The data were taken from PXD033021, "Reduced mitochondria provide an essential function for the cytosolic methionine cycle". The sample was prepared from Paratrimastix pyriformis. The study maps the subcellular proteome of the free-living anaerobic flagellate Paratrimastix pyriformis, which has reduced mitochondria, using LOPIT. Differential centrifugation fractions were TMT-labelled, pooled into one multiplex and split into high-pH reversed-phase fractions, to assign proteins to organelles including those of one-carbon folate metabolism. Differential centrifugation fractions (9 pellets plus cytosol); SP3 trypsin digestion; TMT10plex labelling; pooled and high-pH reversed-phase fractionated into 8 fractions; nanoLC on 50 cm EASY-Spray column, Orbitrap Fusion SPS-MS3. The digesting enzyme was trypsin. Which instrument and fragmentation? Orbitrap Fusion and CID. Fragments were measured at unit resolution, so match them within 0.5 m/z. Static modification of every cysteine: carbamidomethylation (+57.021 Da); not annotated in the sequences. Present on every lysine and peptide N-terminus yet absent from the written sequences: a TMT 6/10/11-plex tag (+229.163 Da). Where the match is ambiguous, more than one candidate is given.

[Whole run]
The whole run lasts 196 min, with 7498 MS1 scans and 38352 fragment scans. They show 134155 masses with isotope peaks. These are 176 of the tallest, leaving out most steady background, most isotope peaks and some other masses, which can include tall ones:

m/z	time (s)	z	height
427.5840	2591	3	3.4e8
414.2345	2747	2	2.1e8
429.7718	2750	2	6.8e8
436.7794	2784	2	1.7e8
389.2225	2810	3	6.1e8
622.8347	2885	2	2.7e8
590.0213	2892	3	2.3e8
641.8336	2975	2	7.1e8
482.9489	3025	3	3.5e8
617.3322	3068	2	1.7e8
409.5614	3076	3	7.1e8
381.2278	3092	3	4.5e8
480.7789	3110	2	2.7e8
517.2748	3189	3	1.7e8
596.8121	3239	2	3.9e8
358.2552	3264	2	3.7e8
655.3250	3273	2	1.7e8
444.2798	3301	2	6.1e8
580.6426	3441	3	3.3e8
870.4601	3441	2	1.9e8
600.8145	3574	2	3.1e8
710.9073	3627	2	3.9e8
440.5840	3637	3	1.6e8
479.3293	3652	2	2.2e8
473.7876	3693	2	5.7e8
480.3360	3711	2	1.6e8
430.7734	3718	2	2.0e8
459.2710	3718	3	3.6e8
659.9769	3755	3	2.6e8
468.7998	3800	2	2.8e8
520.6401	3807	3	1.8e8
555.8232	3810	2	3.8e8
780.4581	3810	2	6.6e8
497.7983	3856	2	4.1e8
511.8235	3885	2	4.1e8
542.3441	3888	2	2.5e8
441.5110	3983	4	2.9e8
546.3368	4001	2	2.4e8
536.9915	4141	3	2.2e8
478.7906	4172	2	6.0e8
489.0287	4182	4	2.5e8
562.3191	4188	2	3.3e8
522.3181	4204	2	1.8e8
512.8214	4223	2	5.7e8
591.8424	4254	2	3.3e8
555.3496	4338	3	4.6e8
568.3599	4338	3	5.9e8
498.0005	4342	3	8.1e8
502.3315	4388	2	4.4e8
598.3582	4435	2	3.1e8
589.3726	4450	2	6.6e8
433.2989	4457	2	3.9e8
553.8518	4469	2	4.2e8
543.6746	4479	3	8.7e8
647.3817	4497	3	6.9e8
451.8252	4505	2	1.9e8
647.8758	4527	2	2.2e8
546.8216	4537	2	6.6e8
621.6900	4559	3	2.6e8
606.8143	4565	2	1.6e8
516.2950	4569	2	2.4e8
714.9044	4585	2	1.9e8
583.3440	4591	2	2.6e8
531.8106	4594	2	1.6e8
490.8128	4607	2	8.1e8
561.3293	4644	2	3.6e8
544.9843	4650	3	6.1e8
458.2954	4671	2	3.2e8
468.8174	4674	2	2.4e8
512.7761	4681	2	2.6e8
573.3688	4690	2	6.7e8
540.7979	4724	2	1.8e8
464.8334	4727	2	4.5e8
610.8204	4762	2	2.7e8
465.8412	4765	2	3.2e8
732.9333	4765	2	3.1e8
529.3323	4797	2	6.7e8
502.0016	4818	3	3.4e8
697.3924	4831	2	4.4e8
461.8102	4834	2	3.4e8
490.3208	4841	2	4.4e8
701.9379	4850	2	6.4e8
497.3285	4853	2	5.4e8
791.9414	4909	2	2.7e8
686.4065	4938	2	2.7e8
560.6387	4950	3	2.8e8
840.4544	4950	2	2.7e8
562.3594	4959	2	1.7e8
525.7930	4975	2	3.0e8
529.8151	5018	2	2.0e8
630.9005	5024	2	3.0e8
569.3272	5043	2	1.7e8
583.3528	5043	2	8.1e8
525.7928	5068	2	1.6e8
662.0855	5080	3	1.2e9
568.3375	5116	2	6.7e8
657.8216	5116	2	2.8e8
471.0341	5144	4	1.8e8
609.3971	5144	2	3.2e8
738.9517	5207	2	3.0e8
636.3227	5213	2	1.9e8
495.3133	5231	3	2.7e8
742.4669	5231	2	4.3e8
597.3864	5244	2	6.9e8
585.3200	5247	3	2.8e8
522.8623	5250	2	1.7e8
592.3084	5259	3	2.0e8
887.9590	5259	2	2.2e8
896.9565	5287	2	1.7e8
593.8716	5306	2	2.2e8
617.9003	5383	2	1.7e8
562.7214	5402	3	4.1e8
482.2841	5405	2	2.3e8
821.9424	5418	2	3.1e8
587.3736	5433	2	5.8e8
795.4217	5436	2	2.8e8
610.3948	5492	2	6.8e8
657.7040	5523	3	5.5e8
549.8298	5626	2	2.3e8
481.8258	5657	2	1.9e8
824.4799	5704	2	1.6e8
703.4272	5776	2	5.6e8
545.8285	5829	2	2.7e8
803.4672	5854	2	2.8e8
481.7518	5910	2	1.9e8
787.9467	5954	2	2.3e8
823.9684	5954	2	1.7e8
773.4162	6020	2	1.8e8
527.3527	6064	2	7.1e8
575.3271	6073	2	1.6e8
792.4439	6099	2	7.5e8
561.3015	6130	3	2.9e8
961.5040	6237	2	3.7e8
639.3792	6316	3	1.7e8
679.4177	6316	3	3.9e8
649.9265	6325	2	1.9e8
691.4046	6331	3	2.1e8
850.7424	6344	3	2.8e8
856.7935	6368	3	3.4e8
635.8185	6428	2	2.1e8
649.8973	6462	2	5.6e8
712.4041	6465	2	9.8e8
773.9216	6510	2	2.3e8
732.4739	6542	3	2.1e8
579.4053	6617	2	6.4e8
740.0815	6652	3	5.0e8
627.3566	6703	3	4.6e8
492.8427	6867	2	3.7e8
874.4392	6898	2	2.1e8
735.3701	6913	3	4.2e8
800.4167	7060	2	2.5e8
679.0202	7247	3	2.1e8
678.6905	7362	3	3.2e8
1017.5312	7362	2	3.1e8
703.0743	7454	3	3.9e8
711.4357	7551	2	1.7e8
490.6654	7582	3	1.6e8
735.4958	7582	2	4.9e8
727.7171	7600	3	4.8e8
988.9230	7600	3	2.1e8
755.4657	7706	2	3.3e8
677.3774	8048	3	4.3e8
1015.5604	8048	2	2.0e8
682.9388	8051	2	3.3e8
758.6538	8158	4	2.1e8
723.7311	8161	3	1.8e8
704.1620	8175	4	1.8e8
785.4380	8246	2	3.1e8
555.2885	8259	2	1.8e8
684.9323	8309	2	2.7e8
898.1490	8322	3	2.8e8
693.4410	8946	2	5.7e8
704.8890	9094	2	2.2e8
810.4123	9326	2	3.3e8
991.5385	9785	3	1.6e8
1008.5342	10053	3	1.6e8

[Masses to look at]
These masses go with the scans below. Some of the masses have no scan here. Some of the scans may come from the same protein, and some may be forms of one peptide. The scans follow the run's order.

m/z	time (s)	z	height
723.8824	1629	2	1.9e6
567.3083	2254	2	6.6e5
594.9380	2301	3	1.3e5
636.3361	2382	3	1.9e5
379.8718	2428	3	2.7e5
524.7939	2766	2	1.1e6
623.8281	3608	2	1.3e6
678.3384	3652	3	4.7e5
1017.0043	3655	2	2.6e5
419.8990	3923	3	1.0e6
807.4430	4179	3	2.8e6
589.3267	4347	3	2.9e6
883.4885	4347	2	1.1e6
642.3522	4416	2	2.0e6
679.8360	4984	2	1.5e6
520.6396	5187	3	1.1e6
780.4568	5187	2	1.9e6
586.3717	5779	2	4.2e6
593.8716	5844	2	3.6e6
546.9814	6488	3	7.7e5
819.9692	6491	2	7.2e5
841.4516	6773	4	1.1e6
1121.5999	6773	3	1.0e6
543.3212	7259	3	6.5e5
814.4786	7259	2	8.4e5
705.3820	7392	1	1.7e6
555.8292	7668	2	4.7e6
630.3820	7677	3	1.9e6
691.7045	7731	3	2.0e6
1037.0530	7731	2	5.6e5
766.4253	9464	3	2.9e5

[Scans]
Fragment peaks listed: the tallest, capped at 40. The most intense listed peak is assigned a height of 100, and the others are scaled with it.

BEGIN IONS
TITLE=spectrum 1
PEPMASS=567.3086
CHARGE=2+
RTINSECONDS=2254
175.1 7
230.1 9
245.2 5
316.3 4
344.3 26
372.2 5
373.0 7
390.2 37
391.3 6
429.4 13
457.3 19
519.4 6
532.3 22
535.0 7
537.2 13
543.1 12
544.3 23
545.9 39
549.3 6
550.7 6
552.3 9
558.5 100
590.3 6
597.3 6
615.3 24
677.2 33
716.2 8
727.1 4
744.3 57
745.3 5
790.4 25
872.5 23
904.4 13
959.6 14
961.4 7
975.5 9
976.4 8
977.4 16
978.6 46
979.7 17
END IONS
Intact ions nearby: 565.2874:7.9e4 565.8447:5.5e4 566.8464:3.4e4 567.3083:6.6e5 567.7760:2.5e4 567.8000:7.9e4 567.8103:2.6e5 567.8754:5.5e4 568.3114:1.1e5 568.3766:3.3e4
Candidates, best first:
* NISAEQSR, 0.99
Source protein: Down syndrome critical region protein 3 (DSCR3) (PAPYR_66, A0ABQ8UVG4)
Ions assigned: 175.1 (y1); 245.2 (y2-NH3); 316.3 (a1); 344.3 (b1); 372.2 (y3-H2O); 390.2 (y3); 391.3 (y3 13C); 429.4 (a2); 457.3 (b2); 544.3 (b3); 558.5 (prec-H2O(2+)); 590.3 (y5); 597.3 (b4-H2O); 615.3 (b4); 677.2 (y6); 744.3 (b5); 745.3 (b5 13C); 790.4 (y7); 872.5 (b6); 959.6 (b7)

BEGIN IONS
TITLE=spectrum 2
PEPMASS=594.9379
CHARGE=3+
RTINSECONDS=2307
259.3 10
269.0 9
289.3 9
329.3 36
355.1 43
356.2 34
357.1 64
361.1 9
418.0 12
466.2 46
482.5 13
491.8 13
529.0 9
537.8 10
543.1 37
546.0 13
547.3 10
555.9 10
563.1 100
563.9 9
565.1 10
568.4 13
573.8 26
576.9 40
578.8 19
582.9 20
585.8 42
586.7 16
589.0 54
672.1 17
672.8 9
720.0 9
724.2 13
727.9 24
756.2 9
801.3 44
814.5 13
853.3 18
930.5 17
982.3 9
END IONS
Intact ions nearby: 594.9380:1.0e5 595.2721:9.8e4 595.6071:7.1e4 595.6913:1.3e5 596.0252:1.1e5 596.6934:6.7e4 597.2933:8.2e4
Candidates, best first:
* SPEEEEEEEHGPR, 0.99
Source protein: Outer arm dynein light chain 1 (PAPYR_8653, A0ABQ8UEB2)
Ions assigned: 289.3 (a1 or y5-H2O(2+)); 329.3 (y3); 466.2 (y4); 491.8 (y8(2+)); 543.1 (b3); 547.3 (y9-H2O(2+)); 585.8 (b8-H2O(2+)); 589.0 (prec-H2O(3+)); 672.1 (b4); 724.2 (y6); 727.9 (b10(2+)); 756.2 (b11(2+)); 801.3 (b5); 853.3 (y7); 930.5 (b6); 982.3 (y8)

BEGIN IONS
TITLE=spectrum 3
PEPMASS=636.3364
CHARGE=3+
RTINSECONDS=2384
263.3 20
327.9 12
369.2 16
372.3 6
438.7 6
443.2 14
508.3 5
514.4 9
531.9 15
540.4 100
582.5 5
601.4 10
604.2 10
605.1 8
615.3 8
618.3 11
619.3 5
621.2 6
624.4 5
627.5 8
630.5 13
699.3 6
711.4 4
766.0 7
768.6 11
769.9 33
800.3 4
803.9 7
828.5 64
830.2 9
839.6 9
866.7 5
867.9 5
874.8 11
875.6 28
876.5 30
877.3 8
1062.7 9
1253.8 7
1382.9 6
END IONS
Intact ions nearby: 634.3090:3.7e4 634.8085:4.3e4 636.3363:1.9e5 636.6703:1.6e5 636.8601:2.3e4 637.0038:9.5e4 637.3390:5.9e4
Candidates, best first:
* AAAAQGEPAQEERPPR, 0.99
Source protein: Uncharacterized protein (PAPYR_2330, A0ABQ8UQ54)
Ions assigned: 263.3 (y4(2+)); 327.9 (y5(2+)); 369.2 (y3); 372.3 (b2); 443.2 (b3); 508.3 (y4-NH3); 514.4 (b4); 540.4 (y9(2+)); 618.3 (b11-H2O(2+)); 627.5 (b11(2+)); 630.5 (prec-H2O(3+)); 699.3 (b6); 768.6 (y14(2+)); 769.9 (b13(2+)); 803.9 (y15(2+)); 828.5 (b7); 1253.8 (b11); 1382.9 (b12)

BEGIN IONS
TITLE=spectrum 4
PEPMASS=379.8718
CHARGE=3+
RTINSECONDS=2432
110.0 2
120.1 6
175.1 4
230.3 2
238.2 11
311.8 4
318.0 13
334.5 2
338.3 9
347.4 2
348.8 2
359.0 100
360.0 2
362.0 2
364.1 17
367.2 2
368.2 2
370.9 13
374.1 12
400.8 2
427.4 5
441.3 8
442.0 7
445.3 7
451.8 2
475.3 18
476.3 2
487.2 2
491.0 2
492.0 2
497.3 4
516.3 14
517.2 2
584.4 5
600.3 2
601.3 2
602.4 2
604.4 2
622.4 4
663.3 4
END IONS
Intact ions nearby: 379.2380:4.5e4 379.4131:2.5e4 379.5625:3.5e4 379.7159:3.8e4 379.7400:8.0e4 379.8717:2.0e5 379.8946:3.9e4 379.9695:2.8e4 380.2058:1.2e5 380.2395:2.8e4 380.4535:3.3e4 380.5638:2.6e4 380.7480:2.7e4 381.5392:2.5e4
Candidates, best first:
* SQAFHYR, 0.99
Source protein: Outer arm dynein light chain 1 (PAPYR_8653, A0ABQ8UEB2)
Ions assigned: 120.1 (imm. F); 175.1 (y1); 238.2 (y3(2+)); 311.8 (y4(2+)); 338.3 (y2); 347.4 (y5(2+)); 374.1 (prec-H2O(3+)); 400.8 (b5(2+)); 445.3 (b2); 475.3 (y3); 476.3 (y3 13C); 516.3 (b3); 517.2 (b3 13C); 622.4 (y4); 663.3 (b4)

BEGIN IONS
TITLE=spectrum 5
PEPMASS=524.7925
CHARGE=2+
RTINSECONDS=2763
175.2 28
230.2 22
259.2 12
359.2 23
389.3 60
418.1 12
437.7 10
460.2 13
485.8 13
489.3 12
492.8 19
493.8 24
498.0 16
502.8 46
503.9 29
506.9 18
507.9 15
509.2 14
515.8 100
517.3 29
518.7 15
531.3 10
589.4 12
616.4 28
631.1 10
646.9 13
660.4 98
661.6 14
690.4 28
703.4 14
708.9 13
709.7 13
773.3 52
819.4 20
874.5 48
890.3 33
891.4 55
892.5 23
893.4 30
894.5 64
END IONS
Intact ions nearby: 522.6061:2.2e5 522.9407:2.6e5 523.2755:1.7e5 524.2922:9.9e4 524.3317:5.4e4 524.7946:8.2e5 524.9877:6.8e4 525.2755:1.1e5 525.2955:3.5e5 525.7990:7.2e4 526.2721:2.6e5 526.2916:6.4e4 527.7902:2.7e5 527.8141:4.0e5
Candidates, best first:
* GMVVSNGR, 0.65
* other, 0.35
Source protein: Translocase of outer mitochondrial membrane 40 (PAPYR_2518, A0ABQ8URW3), if the peptide is right
Ions assigned: 175.2 (y1); 259.2 (a1); 418.1 (b2); 489.3 (a3); 515.8 (prec-H2O(2+)); 517.3 (b3); 616.4 (b4); 631.1 (y6); 703.4 (b5); 874.5 (b7)

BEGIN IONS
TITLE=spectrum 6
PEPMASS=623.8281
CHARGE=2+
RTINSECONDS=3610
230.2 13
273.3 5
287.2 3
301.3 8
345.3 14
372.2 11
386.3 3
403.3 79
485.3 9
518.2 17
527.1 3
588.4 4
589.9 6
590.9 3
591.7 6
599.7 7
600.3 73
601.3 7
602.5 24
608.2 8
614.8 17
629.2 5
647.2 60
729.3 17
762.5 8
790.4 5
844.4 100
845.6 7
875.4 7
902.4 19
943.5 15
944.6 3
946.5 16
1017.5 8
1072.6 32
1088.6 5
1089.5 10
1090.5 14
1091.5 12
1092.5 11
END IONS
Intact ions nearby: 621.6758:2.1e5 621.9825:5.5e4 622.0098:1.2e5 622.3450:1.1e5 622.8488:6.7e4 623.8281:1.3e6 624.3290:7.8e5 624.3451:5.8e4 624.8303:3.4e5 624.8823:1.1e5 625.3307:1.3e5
Candidates, best first:
* AAIDEDVER, 0.99
Source protein: Prefoldin subunit 4 (PAPYR_5863, A0ABQ8UJ83)
Ions assigned: 273.3 (a1); 287.2 (y2-NH3); 301.3 (b1); 372.2 (b2); 386.3 (y3-NH3); 403.3 (y3); 485.3 (b3); 518.2 (y4); 600.3 (b4); 601.3 (b4 13C); 614.8 (prec-H2O(2+)); 629.2 (y5-H2O); 647.2 (y5); 729.3 (b5); 844.4 (b6); 845.6 (b6 13C); 875.4 (y7); 943.5 (b7); 944.6 (b7 13C); 946.5 (y8); 1072.6 (b8)

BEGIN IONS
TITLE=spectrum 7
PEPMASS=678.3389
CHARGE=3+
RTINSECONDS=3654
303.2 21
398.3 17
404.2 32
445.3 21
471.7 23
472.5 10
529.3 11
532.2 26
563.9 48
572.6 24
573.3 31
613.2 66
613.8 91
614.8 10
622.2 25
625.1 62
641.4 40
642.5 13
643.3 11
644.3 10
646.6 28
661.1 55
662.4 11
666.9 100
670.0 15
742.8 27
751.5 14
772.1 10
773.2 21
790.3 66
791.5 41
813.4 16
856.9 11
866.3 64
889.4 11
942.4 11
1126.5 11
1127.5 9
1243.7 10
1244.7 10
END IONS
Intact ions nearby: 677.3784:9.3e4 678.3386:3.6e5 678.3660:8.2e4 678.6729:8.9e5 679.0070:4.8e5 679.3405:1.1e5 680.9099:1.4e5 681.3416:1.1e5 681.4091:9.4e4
Candidates, best first:
* SQPVTAEDSVEEQTQR, 0.99
Source protein: Mediator of RNA polymerase II transcription subunit 17 (PAPYR_47, A0ABQ8UUR1)
Ions assigned: 303.2 (y2); 404.2 (y3); 445.3 (b2); 529.3 (b8(2+)); 532.2 (y4); 563.9 (b9-H2O(2+)); 572.6 (b9(2+)); 622.2 (b10(2+)); 641.4 (b4); 642.5 (b4 13C); 643.3 (y5-H2O); 646.6 (y11(2+)); 661.1 (y5); 751.5 (b12(2+)); 790.3 (y6); 791.5 (y6 13C); 813.4 (b6); 856.9 (b14-H2O(2+)); 866.3 (b14(2+)); 889.4 (y7); 942.4 (b7); 1126.5 (b9-H2O); 1127.5 (b9-H2O 13C); 1243.7 (b10)

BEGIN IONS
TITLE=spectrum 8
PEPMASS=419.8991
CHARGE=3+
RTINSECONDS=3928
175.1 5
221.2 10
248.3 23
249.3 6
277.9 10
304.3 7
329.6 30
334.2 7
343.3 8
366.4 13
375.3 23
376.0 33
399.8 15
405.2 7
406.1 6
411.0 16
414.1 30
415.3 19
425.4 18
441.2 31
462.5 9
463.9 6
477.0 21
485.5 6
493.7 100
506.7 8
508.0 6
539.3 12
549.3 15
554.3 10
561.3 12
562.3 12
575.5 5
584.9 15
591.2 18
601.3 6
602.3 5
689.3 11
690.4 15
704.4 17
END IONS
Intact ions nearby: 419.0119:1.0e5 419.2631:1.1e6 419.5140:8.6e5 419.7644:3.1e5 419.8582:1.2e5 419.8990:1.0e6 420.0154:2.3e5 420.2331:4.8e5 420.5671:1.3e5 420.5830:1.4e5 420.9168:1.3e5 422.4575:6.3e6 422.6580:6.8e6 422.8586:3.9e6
Candidates, best first:
* MTELIHER, 0.90
Source protein: Serine/threonine-protein kinase sepA (PAPYR_5555, A0ABQ8UH66)
Ions assigned: 175.1 (y1); 221.2 (y3(2+)); 277.9 (y4(2+)); 304.3 (y2); 334.2 (y5(2+)); 414.1 (prec-H2O(3+)); 441.2 (y3); 554.3 (y4); 591.2 (b3); 704.4 (b4)

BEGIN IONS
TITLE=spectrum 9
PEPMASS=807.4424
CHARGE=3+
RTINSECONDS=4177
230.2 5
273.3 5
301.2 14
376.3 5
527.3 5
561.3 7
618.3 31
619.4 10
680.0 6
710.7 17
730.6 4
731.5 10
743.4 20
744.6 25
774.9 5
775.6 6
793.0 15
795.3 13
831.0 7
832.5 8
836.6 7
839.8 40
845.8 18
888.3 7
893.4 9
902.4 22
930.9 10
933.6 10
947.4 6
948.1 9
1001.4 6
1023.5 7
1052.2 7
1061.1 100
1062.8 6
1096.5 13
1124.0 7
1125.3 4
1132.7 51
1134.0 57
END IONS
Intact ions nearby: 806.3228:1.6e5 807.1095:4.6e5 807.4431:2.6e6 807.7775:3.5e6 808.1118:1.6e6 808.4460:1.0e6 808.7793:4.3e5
Candidates, best first:
* APETDEEKETTIGGGAK, 0.99
Source protein: F-box domain-containing protein (PAPYR_1809, A0ABQ8UY73)
Ions assigned: 273.3 (a1); 301.2 (b1); 376.3 (y1); 527.3 (b3); 561.3 (y4); 618.3 (y5); 619.4 (y5 13C); 680.0 (b8(2+)); 710.7 (y10(2+)); 731.5 (y6); 743.4 (b5); 744.6 (b9(2+)); 774.9 (y11(2+)); 795.3 (b10(2+)); 832.5 (y7); 836.6 (b11-H2O(2+)); 839.8 (y12(2+)); 845.8 (b11(2+)); 893.4 (b12-NH3(2+) or b12-H2O(2+)); 902.4 (b12(2+)); 930.9 (b13(2+)); 933.6 (y8); 947.4 (y14(2+)); 1001.4 (b7); 1023.5 (b16(2+)); 1061.1 (y16(2+))

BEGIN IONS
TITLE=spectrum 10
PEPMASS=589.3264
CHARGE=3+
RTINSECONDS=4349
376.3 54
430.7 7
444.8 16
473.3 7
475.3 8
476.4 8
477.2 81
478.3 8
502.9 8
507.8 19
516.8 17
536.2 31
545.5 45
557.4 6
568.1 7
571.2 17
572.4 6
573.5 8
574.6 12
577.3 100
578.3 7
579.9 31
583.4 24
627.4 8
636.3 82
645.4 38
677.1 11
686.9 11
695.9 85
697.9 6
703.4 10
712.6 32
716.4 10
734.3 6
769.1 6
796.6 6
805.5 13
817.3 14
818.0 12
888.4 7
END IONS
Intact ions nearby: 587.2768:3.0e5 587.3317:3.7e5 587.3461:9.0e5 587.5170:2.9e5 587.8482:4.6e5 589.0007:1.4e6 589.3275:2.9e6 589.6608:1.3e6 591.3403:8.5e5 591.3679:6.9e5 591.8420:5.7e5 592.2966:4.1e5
Candidates, best first:
* EGSSGGLAGSGSLTK, 0.99
Source protein: Serine/threonine-protein kinase sepA (PAPYR_5555, A0ABQ8UH66)
Ions assigned: 376.3 (y1); 430.7 (y7-H2O(2+)); 444.8 (b8(2+)); 473.3 (b9(2+)); 475.3 (y8(2+) or a3); 477.2 (y2); 478.3 (y2 13C); 507.8 (b10-H2O(2+)); 516.8 (b10(2+)); 536.2 (b11-H2O(2+)); 545.5 (b11(2+)); 579.9 (b12-H2O(2+) or y11-H2O(2+)); 583.4 (prec-H2O(3+)); 636.3 (b13-H2O(2+)); 645.4 (b13(2+)); 686.9 (b14-H2O(2+)); 695.9 (b14(2+)); 716.4 (y5-H2O); 734.3 (y5); 817.3 (b7); 888.4 (b8)

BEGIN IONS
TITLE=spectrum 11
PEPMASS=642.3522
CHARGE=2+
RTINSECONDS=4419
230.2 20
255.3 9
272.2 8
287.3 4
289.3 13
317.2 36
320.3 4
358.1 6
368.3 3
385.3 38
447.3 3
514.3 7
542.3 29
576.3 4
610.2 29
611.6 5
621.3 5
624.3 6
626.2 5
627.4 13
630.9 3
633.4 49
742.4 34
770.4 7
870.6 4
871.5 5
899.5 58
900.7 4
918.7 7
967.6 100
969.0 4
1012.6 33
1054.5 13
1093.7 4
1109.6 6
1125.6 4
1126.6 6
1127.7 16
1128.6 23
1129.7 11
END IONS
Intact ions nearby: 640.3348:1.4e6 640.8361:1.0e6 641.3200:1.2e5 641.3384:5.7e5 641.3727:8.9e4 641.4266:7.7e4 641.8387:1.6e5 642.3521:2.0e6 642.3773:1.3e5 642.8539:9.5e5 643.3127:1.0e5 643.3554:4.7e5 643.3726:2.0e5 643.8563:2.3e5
Candidates, best first:
* SPQPMELPR, 0.99
Source protein: F-box domain-containing protein (PAPYR_1809, A0ABQ8UY73)
Ions assigned: 255.3 (y2-NH3); 272.2 (y2); 289.3 (a1); 317.2 (b1); 368.3 (y3-NH3); 385.3 (y3); 542.3 (b3); 621.3 (b4-H2O); 627.4 (y5-H2O); 633.4 (prec-H2O(2+)); 742.4 (y6); 770.4 (b5); 870.6 (y7); 871.5 (a6); 899.5 (b6); 967.6 (y8); 1012.6 (b7); 1109.6 (b8)

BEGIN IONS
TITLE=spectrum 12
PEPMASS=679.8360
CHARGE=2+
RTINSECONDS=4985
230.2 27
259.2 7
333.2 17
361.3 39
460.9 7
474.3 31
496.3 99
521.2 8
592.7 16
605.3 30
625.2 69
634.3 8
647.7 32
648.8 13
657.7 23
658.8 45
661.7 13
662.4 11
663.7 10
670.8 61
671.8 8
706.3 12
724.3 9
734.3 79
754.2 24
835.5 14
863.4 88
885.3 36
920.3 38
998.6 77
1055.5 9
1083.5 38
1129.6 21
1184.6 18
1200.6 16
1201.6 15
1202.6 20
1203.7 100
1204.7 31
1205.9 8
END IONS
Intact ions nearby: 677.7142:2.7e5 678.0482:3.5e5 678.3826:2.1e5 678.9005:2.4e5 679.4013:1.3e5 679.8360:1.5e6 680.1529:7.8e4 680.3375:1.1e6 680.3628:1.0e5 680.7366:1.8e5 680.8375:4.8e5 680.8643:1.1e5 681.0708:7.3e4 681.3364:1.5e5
Candidates, best first:
* MLMEEGYTR, 0.99
Source protein: Outer arm dynein light chain 1 (PAPYR_8653, A0ABQ8UEB2)
Ions assigned: 259.2 (y2-NH3); 333.2 (a1); 361.3 (b1); 460.9 (b6(2+)); 474.3 (b2); 496.3 (y4); 605.3 (b3); 625.2 (y5); 670.8 (prec-H2O(2+)); 706.3 (a4); 734.3 (b4); 754.2 (y6); 863.4 (b5); 885.3 (y7); 920.3 (b6); 998.6 (y8); 1055.5 (a7); 1083.5 (b7); 1184.6 (b8)

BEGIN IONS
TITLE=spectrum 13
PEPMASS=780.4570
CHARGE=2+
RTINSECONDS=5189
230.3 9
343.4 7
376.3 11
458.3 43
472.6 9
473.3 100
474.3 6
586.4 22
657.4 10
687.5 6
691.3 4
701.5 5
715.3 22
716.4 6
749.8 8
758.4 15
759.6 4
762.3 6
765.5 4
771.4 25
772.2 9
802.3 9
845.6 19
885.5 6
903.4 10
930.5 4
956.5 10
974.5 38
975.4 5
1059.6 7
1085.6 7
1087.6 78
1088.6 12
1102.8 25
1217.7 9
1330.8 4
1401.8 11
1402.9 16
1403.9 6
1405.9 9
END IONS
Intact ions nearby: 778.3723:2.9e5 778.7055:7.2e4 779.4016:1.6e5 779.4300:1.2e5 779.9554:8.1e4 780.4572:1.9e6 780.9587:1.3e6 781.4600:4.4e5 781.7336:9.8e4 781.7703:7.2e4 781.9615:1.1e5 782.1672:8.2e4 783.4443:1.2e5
Candidates, best first:
* LDQESTALPK, 0.99
Source protein: Serine/threonine-protein kinase sepA (PAPYR_5555, A0ABQ8UH66)
Ions assigned: 343.4 (b1); 376.3 (y1); 458.3 (b2); 473.3 (y2); 474.3 (y2 13C); 586.4 (b3 or y3); 657.4 (y4); 687.5 (a4); 715.3 (b4); 716.4 (b4 13C); 758.4 (y5); 771.4 (prec-H2O(2+)); 802.3 (b5); 845.6 (y6); 885.5 (b6-H2O); 903.4 (b6); 956.5 (b7-H2O or y7-H2O); 974.5 (y7 or b7); 1059.6 (a8); 1085.6 (y8-NH3); 1087.6 (b8); 1088.6 (b8 13C); 1102.8 (y8); 1217.7 (y9)

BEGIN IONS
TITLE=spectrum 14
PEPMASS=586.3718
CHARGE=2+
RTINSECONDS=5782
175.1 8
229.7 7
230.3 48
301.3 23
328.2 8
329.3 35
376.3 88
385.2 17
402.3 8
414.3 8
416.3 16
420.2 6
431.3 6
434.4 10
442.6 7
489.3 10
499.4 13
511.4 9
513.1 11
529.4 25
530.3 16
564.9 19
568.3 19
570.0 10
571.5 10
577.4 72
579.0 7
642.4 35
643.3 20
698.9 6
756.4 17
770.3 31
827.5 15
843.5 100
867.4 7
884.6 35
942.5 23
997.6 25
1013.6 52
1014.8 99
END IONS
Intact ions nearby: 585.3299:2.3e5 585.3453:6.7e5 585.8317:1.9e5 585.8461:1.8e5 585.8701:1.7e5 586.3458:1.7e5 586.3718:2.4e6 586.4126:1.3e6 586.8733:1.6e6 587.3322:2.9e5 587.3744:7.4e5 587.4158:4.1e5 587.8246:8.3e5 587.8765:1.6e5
Candidates, best first:
* VSLLQGGLR, 0.99
Source protein: Translocase of outer mitochondrial membrane 40 (PAPYR_2518, A0ABQ8URW3)
Ions assigned: 175.1 (y1); 301.3 (a1); 328.2 (y3-NH3); 329.3 (b1); 385.2 (y4-NH3); 402.3 (y4); 416.3 (b2); 511.4 (b3-H2O); 529.4 (b3); 530.3 (y5); 577.4 (prec-H2O(2+)); 642.4 (b4); 756.4 (y7); 827.5 (b6); 843.5 (y8); 867.4 (b7-NH3); 884.6 (b7); 997.6 (b8)

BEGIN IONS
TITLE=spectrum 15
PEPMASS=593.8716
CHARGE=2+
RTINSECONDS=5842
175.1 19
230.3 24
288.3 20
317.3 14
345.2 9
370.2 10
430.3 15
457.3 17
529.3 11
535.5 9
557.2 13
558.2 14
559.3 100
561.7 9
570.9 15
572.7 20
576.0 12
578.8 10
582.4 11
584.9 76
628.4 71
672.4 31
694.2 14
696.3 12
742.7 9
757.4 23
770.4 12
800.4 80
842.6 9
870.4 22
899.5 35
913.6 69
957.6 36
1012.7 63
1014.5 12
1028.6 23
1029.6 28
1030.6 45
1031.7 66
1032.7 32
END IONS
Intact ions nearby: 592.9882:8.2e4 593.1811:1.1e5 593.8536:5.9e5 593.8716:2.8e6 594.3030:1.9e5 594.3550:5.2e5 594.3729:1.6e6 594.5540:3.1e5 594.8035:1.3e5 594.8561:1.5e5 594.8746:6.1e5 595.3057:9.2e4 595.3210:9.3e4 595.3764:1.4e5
Candidates, best first:
* SIEIQLVR, 0.99
Source protein: Down syndrome critical region protein 3 (DSCR3) (PAPYR_66, A0ABQ8UVG4)
Ions assigned: 175.1 (y1); 317.3 (b1); 370.2 (y3-NH3 or y6-H2O(2+)); 430.3 (b2); 559.3 (b3); 584.9 (prec-H2O(2+)); 628.4 (y5); 672.4 (b4); 757.4 (y6); 800.4 (b5); 870.4 (y7); 913.6 (b6); 1012.7 (b7)

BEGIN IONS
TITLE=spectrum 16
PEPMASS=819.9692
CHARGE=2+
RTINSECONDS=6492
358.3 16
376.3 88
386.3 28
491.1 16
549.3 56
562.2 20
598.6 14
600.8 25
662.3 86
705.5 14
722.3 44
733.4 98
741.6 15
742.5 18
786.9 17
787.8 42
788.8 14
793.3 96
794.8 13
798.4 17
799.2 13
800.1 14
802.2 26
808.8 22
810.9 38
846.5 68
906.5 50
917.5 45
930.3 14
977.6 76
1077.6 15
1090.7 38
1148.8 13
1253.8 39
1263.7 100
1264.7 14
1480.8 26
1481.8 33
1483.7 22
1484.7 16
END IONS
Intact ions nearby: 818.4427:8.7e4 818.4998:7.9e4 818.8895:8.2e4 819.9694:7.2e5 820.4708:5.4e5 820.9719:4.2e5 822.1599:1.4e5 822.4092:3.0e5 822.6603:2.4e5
Candidates, best first:
* GVYLAIACADK, 0.99
Source protein: Uncharacterized protein (PAPYR_6715, A0ABQ8UEH8)
Ions assigned: 358.3 (a2 or y1-H2O); 376.3 (y1); 386.3 (b2); 491.1 (y2); 549.3 (b3); 562.2 (y3); 662.3 (b4); 705.5 (a5 or y4-NH3); 722.3 (y4); 733.4 (b5); 793.3 (y5); 810.9 (prec-H2O(2+)); 846.5 (b6); 906.5 (y6); 917.5 (b7); 977.6 (y7); 1077.6 (b8); 1090.7 (y8); 1148.8 (b9); 1253.8 (y9); 1263.7 (b10); 1264.7 (b10 13C)

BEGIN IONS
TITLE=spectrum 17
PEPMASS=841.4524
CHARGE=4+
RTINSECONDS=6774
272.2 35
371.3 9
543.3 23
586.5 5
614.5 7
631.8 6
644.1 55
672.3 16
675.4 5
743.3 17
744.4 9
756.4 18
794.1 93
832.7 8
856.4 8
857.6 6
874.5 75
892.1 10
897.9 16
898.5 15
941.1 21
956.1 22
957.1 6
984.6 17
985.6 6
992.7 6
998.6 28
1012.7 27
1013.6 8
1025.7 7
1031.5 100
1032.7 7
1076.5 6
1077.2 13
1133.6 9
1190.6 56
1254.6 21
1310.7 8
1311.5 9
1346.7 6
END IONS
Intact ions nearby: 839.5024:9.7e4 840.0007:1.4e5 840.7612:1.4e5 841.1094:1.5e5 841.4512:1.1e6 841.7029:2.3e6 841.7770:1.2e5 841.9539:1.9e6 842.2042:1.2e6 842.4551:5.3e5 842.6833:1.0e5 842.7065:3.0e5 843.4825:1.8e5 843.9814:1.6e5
Candidates, best first:
* VEAVGKEDPPEATEIQNIQLAEGDVPR, 0.99
Source protein: Down syndrome critical region protein 3 (DSCR3) (PAPYR_66, A0ABQ8UVG4)
Ions assigned: 272.2 (y2); 371.3 (y3); 543.3 (y5); 586.5 (b7(2+)); 644.1 (b8(2+)); 672.3 (y6); 743.3 (y7); 744.4 (y7 13C); 856.4 (y8); 956.1 (b14(2+)); 984.6 (y9); 985.6 (y9 13C); 1012.7 (b15(2+)); 1025.7 (b6-NH3); 1076.5 (b16(2+)); 1133.6 (b17(2+)); 1190.6 (b18(2+)); 1254.6 (b19(2+)); 1310.7 (b20(2+)); 1346.7 (b21(2+))

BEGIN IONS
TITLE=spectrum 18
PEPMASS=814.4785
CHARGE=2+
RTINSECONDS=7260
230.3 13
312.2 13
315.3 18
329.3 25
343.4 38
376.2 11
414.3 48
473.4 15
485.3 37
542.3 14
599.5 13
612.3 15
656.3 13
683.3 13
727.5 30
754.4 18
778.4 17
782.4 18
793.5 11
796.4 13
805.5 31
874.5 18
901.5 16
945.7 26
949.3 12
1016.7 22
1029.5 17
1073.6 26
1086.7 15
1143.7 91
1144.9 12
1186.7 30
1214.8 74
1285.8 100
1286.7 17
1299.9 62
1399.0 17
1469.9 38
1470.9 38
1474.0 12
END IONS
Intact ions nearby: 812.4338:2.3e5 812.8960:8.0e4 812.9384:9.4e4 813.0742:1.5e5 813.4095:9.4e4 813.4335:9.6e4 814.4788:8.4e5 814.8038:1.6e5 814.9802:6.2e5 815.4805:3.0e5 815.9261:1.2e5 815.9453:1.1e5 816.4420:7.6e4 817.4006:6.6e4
Candidates, best first:
* LAAGGGAFAAGLLPGR, 0.99
Source protein: Serine/threonine-protein kinase sepA (PAPYR_5555, A0ABQ8UH66)
Ions assigned: 312.2 (y3-NH3); 315.3 (a1); 329.3 (y3); 343.4 (b1); 414.3 (b2); 485.3 (b3); 542.3 (b4); 599.5 (b5); 612.3 (y6); 656.3 (b6); 683.3 (y7); 727.5 (b7); 754.4 (y8); 805.5 (prec-H2O(2+)); 874.5 (b8); 901.5 (y9); 945.7 (b9); 1016.7 (b10); 1029.5 (y11); 1073.6 (b11); 1086.7 (y12); 1143.7 (y13); 1144.9 (y13 13C); 1186.7 (b12); 1214.8 (y14); 1285.8 (y15); 1286.7 (y15 13C); 1299.9 (b13)

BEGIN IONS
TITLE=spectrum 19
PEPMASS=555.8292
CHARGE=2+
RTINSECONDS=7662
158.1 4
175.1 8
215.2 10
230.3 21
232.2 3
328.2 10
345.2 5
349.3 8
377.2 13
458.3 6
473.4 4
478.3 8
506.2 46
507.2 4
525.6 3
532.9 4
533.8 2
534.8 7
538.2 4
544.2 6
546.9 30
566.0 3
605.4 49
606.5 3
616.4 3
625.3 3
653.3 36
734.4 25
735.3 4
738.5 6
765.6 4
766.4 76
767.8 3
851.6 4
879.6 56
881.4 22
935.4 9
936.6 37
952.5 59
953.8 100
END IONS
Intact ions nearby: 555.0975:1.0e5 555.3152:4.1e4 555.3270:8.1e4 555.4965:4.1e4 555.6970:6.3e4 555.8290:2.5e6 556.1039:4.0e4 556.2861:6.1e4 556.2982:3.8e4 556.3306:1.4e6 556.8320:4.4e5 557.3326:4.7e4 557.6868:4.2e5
Candidates, best first:
* FEFLLGR, 0.99
Source protein: Translocase of outer mitochondrial membrane 40 (PAPYR_2518, A0ABQ8URW3)
Ions assigned: 158.1 (y1-NH3); 175.1 (y1); 215.2 (y2-NH3); 232.2 (y2); 328.2 (y3-NH3); 345.2 (y3); 349.3 (a1); 377.2 (b1); 458.3 (y4); 478.3 (a2); 506.2 (b2); 507.2 (b2 13C); 546.9 (prec-H2O(2+)); 605.4 (y5); 606.5 (y5 13C); 625.3 (a3); 653.3 (b3); 734.4 (y6); 735.3 (y6 13C); 766.4 (b4); 851.6 (a5); 879.6 (b5); 936.6 (b6)

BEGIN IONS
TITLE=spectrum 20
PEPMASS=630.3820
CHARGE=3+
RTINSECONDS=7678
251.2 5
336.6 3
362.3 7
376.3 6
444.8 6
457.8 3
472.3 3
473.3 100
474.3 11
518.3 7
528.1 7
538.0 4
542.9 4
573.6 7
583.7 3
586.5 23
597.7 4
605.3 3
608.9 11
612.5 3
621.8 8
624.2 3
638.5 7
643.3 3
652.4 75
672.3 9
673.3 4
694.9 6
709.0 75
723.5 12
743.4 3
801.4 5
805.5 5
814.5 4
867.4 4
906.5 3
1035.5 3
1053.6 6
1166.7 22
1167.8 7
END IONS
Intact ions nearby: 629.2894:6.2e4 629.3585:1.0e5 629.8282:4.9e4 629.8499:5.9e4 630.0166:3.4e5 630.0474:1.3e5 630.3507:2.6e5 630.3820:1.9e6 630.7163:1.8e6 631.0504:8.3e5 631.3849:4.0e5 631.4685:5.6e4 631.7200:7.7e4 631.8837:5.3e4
Candidates, best first:
* VLYAETFLHLPK, 0.99
Source protein: Prefoldin subunit 4 (PAPYR_5863, A0ABQ8UJ83)
Ions assigned: 376.3 (y1); 444.8 (b6-H2O(2+)); 473.3 (y2); 474.3 (y2 13C); 518.3 (b7-H2O(2+)); 542.9 (y7(2+)); 586.5 (y3); 605.3 (b3); 652.4 (b9(2+)); 709.0 (b10(2+)); 723.5 (y4); 805.5 (b5); 906.5 (b6); 1053.6 (b7); 1166.7 (b8); 1167.8 (b8 13C)

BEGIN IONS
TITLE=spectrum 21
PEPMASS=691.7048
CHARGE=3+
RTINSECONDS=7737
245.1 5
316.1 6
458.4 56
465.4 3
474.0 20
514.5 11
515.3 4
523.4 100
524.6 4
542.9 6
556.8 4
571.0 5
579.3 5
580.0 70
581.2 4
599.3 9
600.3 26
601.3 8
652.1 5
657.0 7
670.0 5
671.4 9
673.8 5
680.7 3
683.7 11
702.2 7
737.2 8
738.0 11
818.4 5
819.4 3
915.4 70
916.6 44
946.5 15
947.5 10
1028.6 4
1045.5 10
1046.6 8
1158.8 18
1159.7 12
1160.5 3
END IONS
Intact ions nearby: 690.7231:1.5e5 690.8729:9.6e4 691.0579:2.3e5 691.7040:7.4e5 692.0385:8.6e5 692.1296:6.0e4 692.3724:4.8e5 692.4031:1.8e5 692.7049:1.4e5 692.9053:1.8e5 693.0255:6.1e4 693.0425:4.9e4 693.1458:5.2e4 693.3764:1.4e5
Candidates, best first:
* WATGTAEVLPFAPEAQR, 0.90
Source protein: F-box domain-containing protein (PAPYR_1809, A0ABQ8UY73)
Ions assigned: 458.4 (y8(2+)); 474.0 (b7(2+)); 514.5 (b8-H2O(2+) or y9(2+)); 523.4 (b8(2+)); 571.0 (b9-H2O(2+)); 580.0 (b9(2+)); 600.3 (y5); 601.3 (y5 13C); 671.4 (y6); 702.2 (b11(2+)); 818.4 (y7); 915.4 (y8); 916.6 (y8 13C); 946.5 (b7); 947.5 (b7 13C); 1028.6 (y9); 1045.5 (b8); 1046.6 (b8 13C); 1158.8 (b9); 1159.7 (b9 13C)

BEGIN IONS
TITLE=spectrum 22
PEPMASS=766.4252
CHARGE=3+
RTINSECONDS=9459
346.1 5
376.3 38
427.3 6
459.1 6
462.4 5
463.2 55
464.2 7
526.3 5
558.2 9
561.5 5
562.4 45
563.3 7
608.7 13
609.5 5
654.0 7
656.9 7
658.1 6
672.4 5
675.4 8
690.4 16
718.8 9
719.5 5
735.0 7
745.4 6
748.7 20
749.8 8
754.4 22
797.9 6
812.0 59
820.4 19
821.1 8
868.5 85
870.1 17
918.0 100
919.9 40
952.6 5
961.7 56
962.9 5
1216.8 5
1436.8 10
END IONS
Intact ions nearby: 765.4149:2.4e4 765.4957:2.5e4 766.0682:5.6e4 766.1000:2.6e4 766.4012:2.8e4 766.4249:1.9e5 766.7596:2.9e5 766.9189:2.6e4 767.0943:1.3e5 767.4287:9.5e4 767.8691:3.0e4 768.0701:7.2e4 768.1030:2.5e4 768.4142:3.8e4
Candidates, best first:
* YQIEPDQLYGWLVSK, 0.99
Source protein: F-box domain-containing protein (PAPYR_7009, A0ABQ8UIJ1)
Ions assigned: 376.3 (y1); 463.2 (y2); 464.2 (y2 13C); 562.4 (y3); 563.3 (y3 13C); 608.7 (b8(2+)); 675.4 (y4); 690.4 (b9(2+)); 718.8 (b10(2+)); 719.5 (y10(2+)); 745.4 (b4-H2O); 812.0 (b11(2+)); 868.5 (b12(2+)); 918.0 (b13(2+)); 952.6 (b14-H2O(2+)); 961.7 (b14(2+)); 1216.8 (b8); 1436.8 (b10)

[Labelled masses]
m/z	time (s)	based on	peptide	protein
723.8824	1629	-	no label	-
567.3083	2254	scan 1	NISAEQSR	Down syndrome critical region protein 3 (DSCR3) (A0ABQ8UVG4)
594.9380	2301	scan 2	SPEEEEEEEHGPR	Outer arm dynein light chain 1 (A0ABQ8UEB2)
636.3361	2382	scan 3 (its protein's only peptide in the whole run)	AAAAQGEPAQEERPPR	Uncharacterized protein (A0ABQ8UQ54) (rests on one peptide)
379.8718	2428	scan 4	SQAFHYR	Outer arm dynein light chain 1 (A0ABQ8UEB2)
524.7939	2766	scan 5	GMVVSNGR (uncertain)	Translocase of outer mitochondrial membrane 40 (A0ABQ8URW3), if the peptide is right
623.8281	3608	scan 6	AAIDEDVER	Prefoldin subunit 4 (A0ABQ8UJ83)
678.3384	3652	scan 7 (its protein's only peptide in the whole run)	SQPVTAEDSVEEQTQR	Mediator of RNA polymerase II transcription subunit 17 (A0ABQ8UUR1) (rests on one peptide)
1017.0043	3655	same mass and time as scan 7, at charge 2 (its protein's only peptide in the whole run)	SQPVTAEDSVEEQTQR	Mediator of RNA polymerase II transcription subunit 17 (A0ABQ8UUR1) (rests on one peptide)
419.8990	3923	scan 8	MTELIHER	Serine/threonine-protein kinase sepA (A0ABQ8UH66)
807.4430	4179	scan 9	APETDEEKETTIGGGAK	F-box domain-containing protein (A0ABQ8UY73)
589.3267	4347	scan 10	EGSSGGLAGSGSLTK	Serine/threonine-protein kinase sepA (A0ABQ8UH66)
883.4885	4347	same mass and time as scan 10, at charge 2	EGSSGGLAGSGSLTK	Serine/threonine-protein kinase sepA (A0ABQ8UH66)
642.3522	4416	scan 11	SPQPMELPR	F-box domain-containing protein (A0ABQ8UY73)
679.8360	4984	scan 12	MLMEEGYTR	Outer arm dynein light chain 1 (A0ABQ8UEB2)
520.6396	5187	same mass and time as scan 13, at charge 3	LDQESTALPK	Serine/threonine-protein kinase sepA (A0ABQ8UH66)
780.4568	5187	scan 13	LDQESTALPK	Serine/threonine-protein kinase sepA (A0ABQ8UH66)
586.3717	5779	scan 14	VSLLQGGLR	Translocase of outer mitochondrial membrane 40 (A0ABQ8URW3)
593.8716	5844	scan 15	SIEIQLVR	Down syndrome critical region protein 3 (DSCR3) (A0ABQ8UVG4)
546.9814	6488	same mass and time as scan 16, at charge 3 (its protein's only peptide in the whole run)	GVYLAIACADK	Uncharacterized protein (A0ABQ8UEH8) (rests on one peptide)
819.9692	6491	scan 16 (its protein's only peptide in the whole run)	GVYLAIACADK	Uncharacterized protein (A0ABQ8UEH8) (rests on one peptide)
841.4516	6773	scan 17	VEAVGKEDPPEATEIQNIQLAEGDVPR	Down syndrome critical region protein 3 (DSCR3) (A0ABQ8UVG4)
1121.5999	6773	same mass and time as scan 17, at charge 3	VEAVGKEDPPEATEIQNIQLAEGDVPR	Down syndrome critical region protein 3 (DSCR3) (A0ABQ8UVG4)
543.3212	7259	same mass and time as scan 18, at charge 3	LAAGGGAFAAGLLPGR	Serine/threonine-protein kinase sepA (A0ABQ8UH66)
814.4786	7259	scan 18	LAAGGGAFAAGLLPGR	Serine/threonine-protein kinase sepA (A0ABQ8UH66)
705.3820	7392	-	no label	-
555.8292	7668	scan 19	FEFLLGR	Translocase of outer mitochondrial membrane 40 (A0ABQ8URW3)
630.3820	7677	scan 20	VLYAETFLHLPK	Prefoldin subunit 4 (A0ABQ8UJ83)
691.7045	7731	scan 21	WATGTAEVLPFAPEAQR	F-box domain-containing protein (A0ABQ8UY73)
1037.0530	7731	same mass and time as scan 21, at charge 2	WATGTAEVLPFAPEAQR	F-box domain-containing protein (A0ABQ8UY73)
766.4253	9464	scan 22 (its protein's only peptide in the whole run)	YQIEPDQLYGWLVSK	F-box domain-containing protein (A0ABQ8UIJ1) (rests on one peptide)

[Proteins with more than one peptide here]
- Scans 1, 15 and 17: 3 peptides of Down syndrome critical region protein 3 (DSCR3) (PAPYR_66, A0ABQ8UVG4). These scans cover residues 196-203 and 240-274 of its 337 residues.
- Scans 2, 4 and 12: 3 peptides of Outer arm dynein light chain 1 (PAPYR_8653, A0ABQ8UEB2). These scans cover residues 11-23, 198-204 and 270-278 of its 639 residues.
- Scans 6 and 20: 2 peptides of Prefoldin subunit 4 (PAPYR_5863, A0ABQ8UJ83). These scans cover residues 67-78 and 90-98 of its 131 residues.
- Scans 8, 10, 13 and 18: 4 peptides of Serine/threonine-protein kinase sepA (PAPYR_5555, A0ABQ8UH66). These scans cover residues 438-453, 473-487, 684-691 and 823-832 of its 1188 residues.
- Scans 9, 11 and 21: 3 peptides of F-box domain-containing protein (PAPYR_1809, A0ABQ8UY73). These scans cover residues 183-191, 260-276 and 413-429 of its 1918 residues.
- Scans 14 and 19: 2 peptides of Translocase of outer mitochondrial membrane 40 (PAPYR_2518, A0ABQ8URW3). These scans cover residues 104-110 and 166-174 of its 281 residues. Scan 5 may belong here too.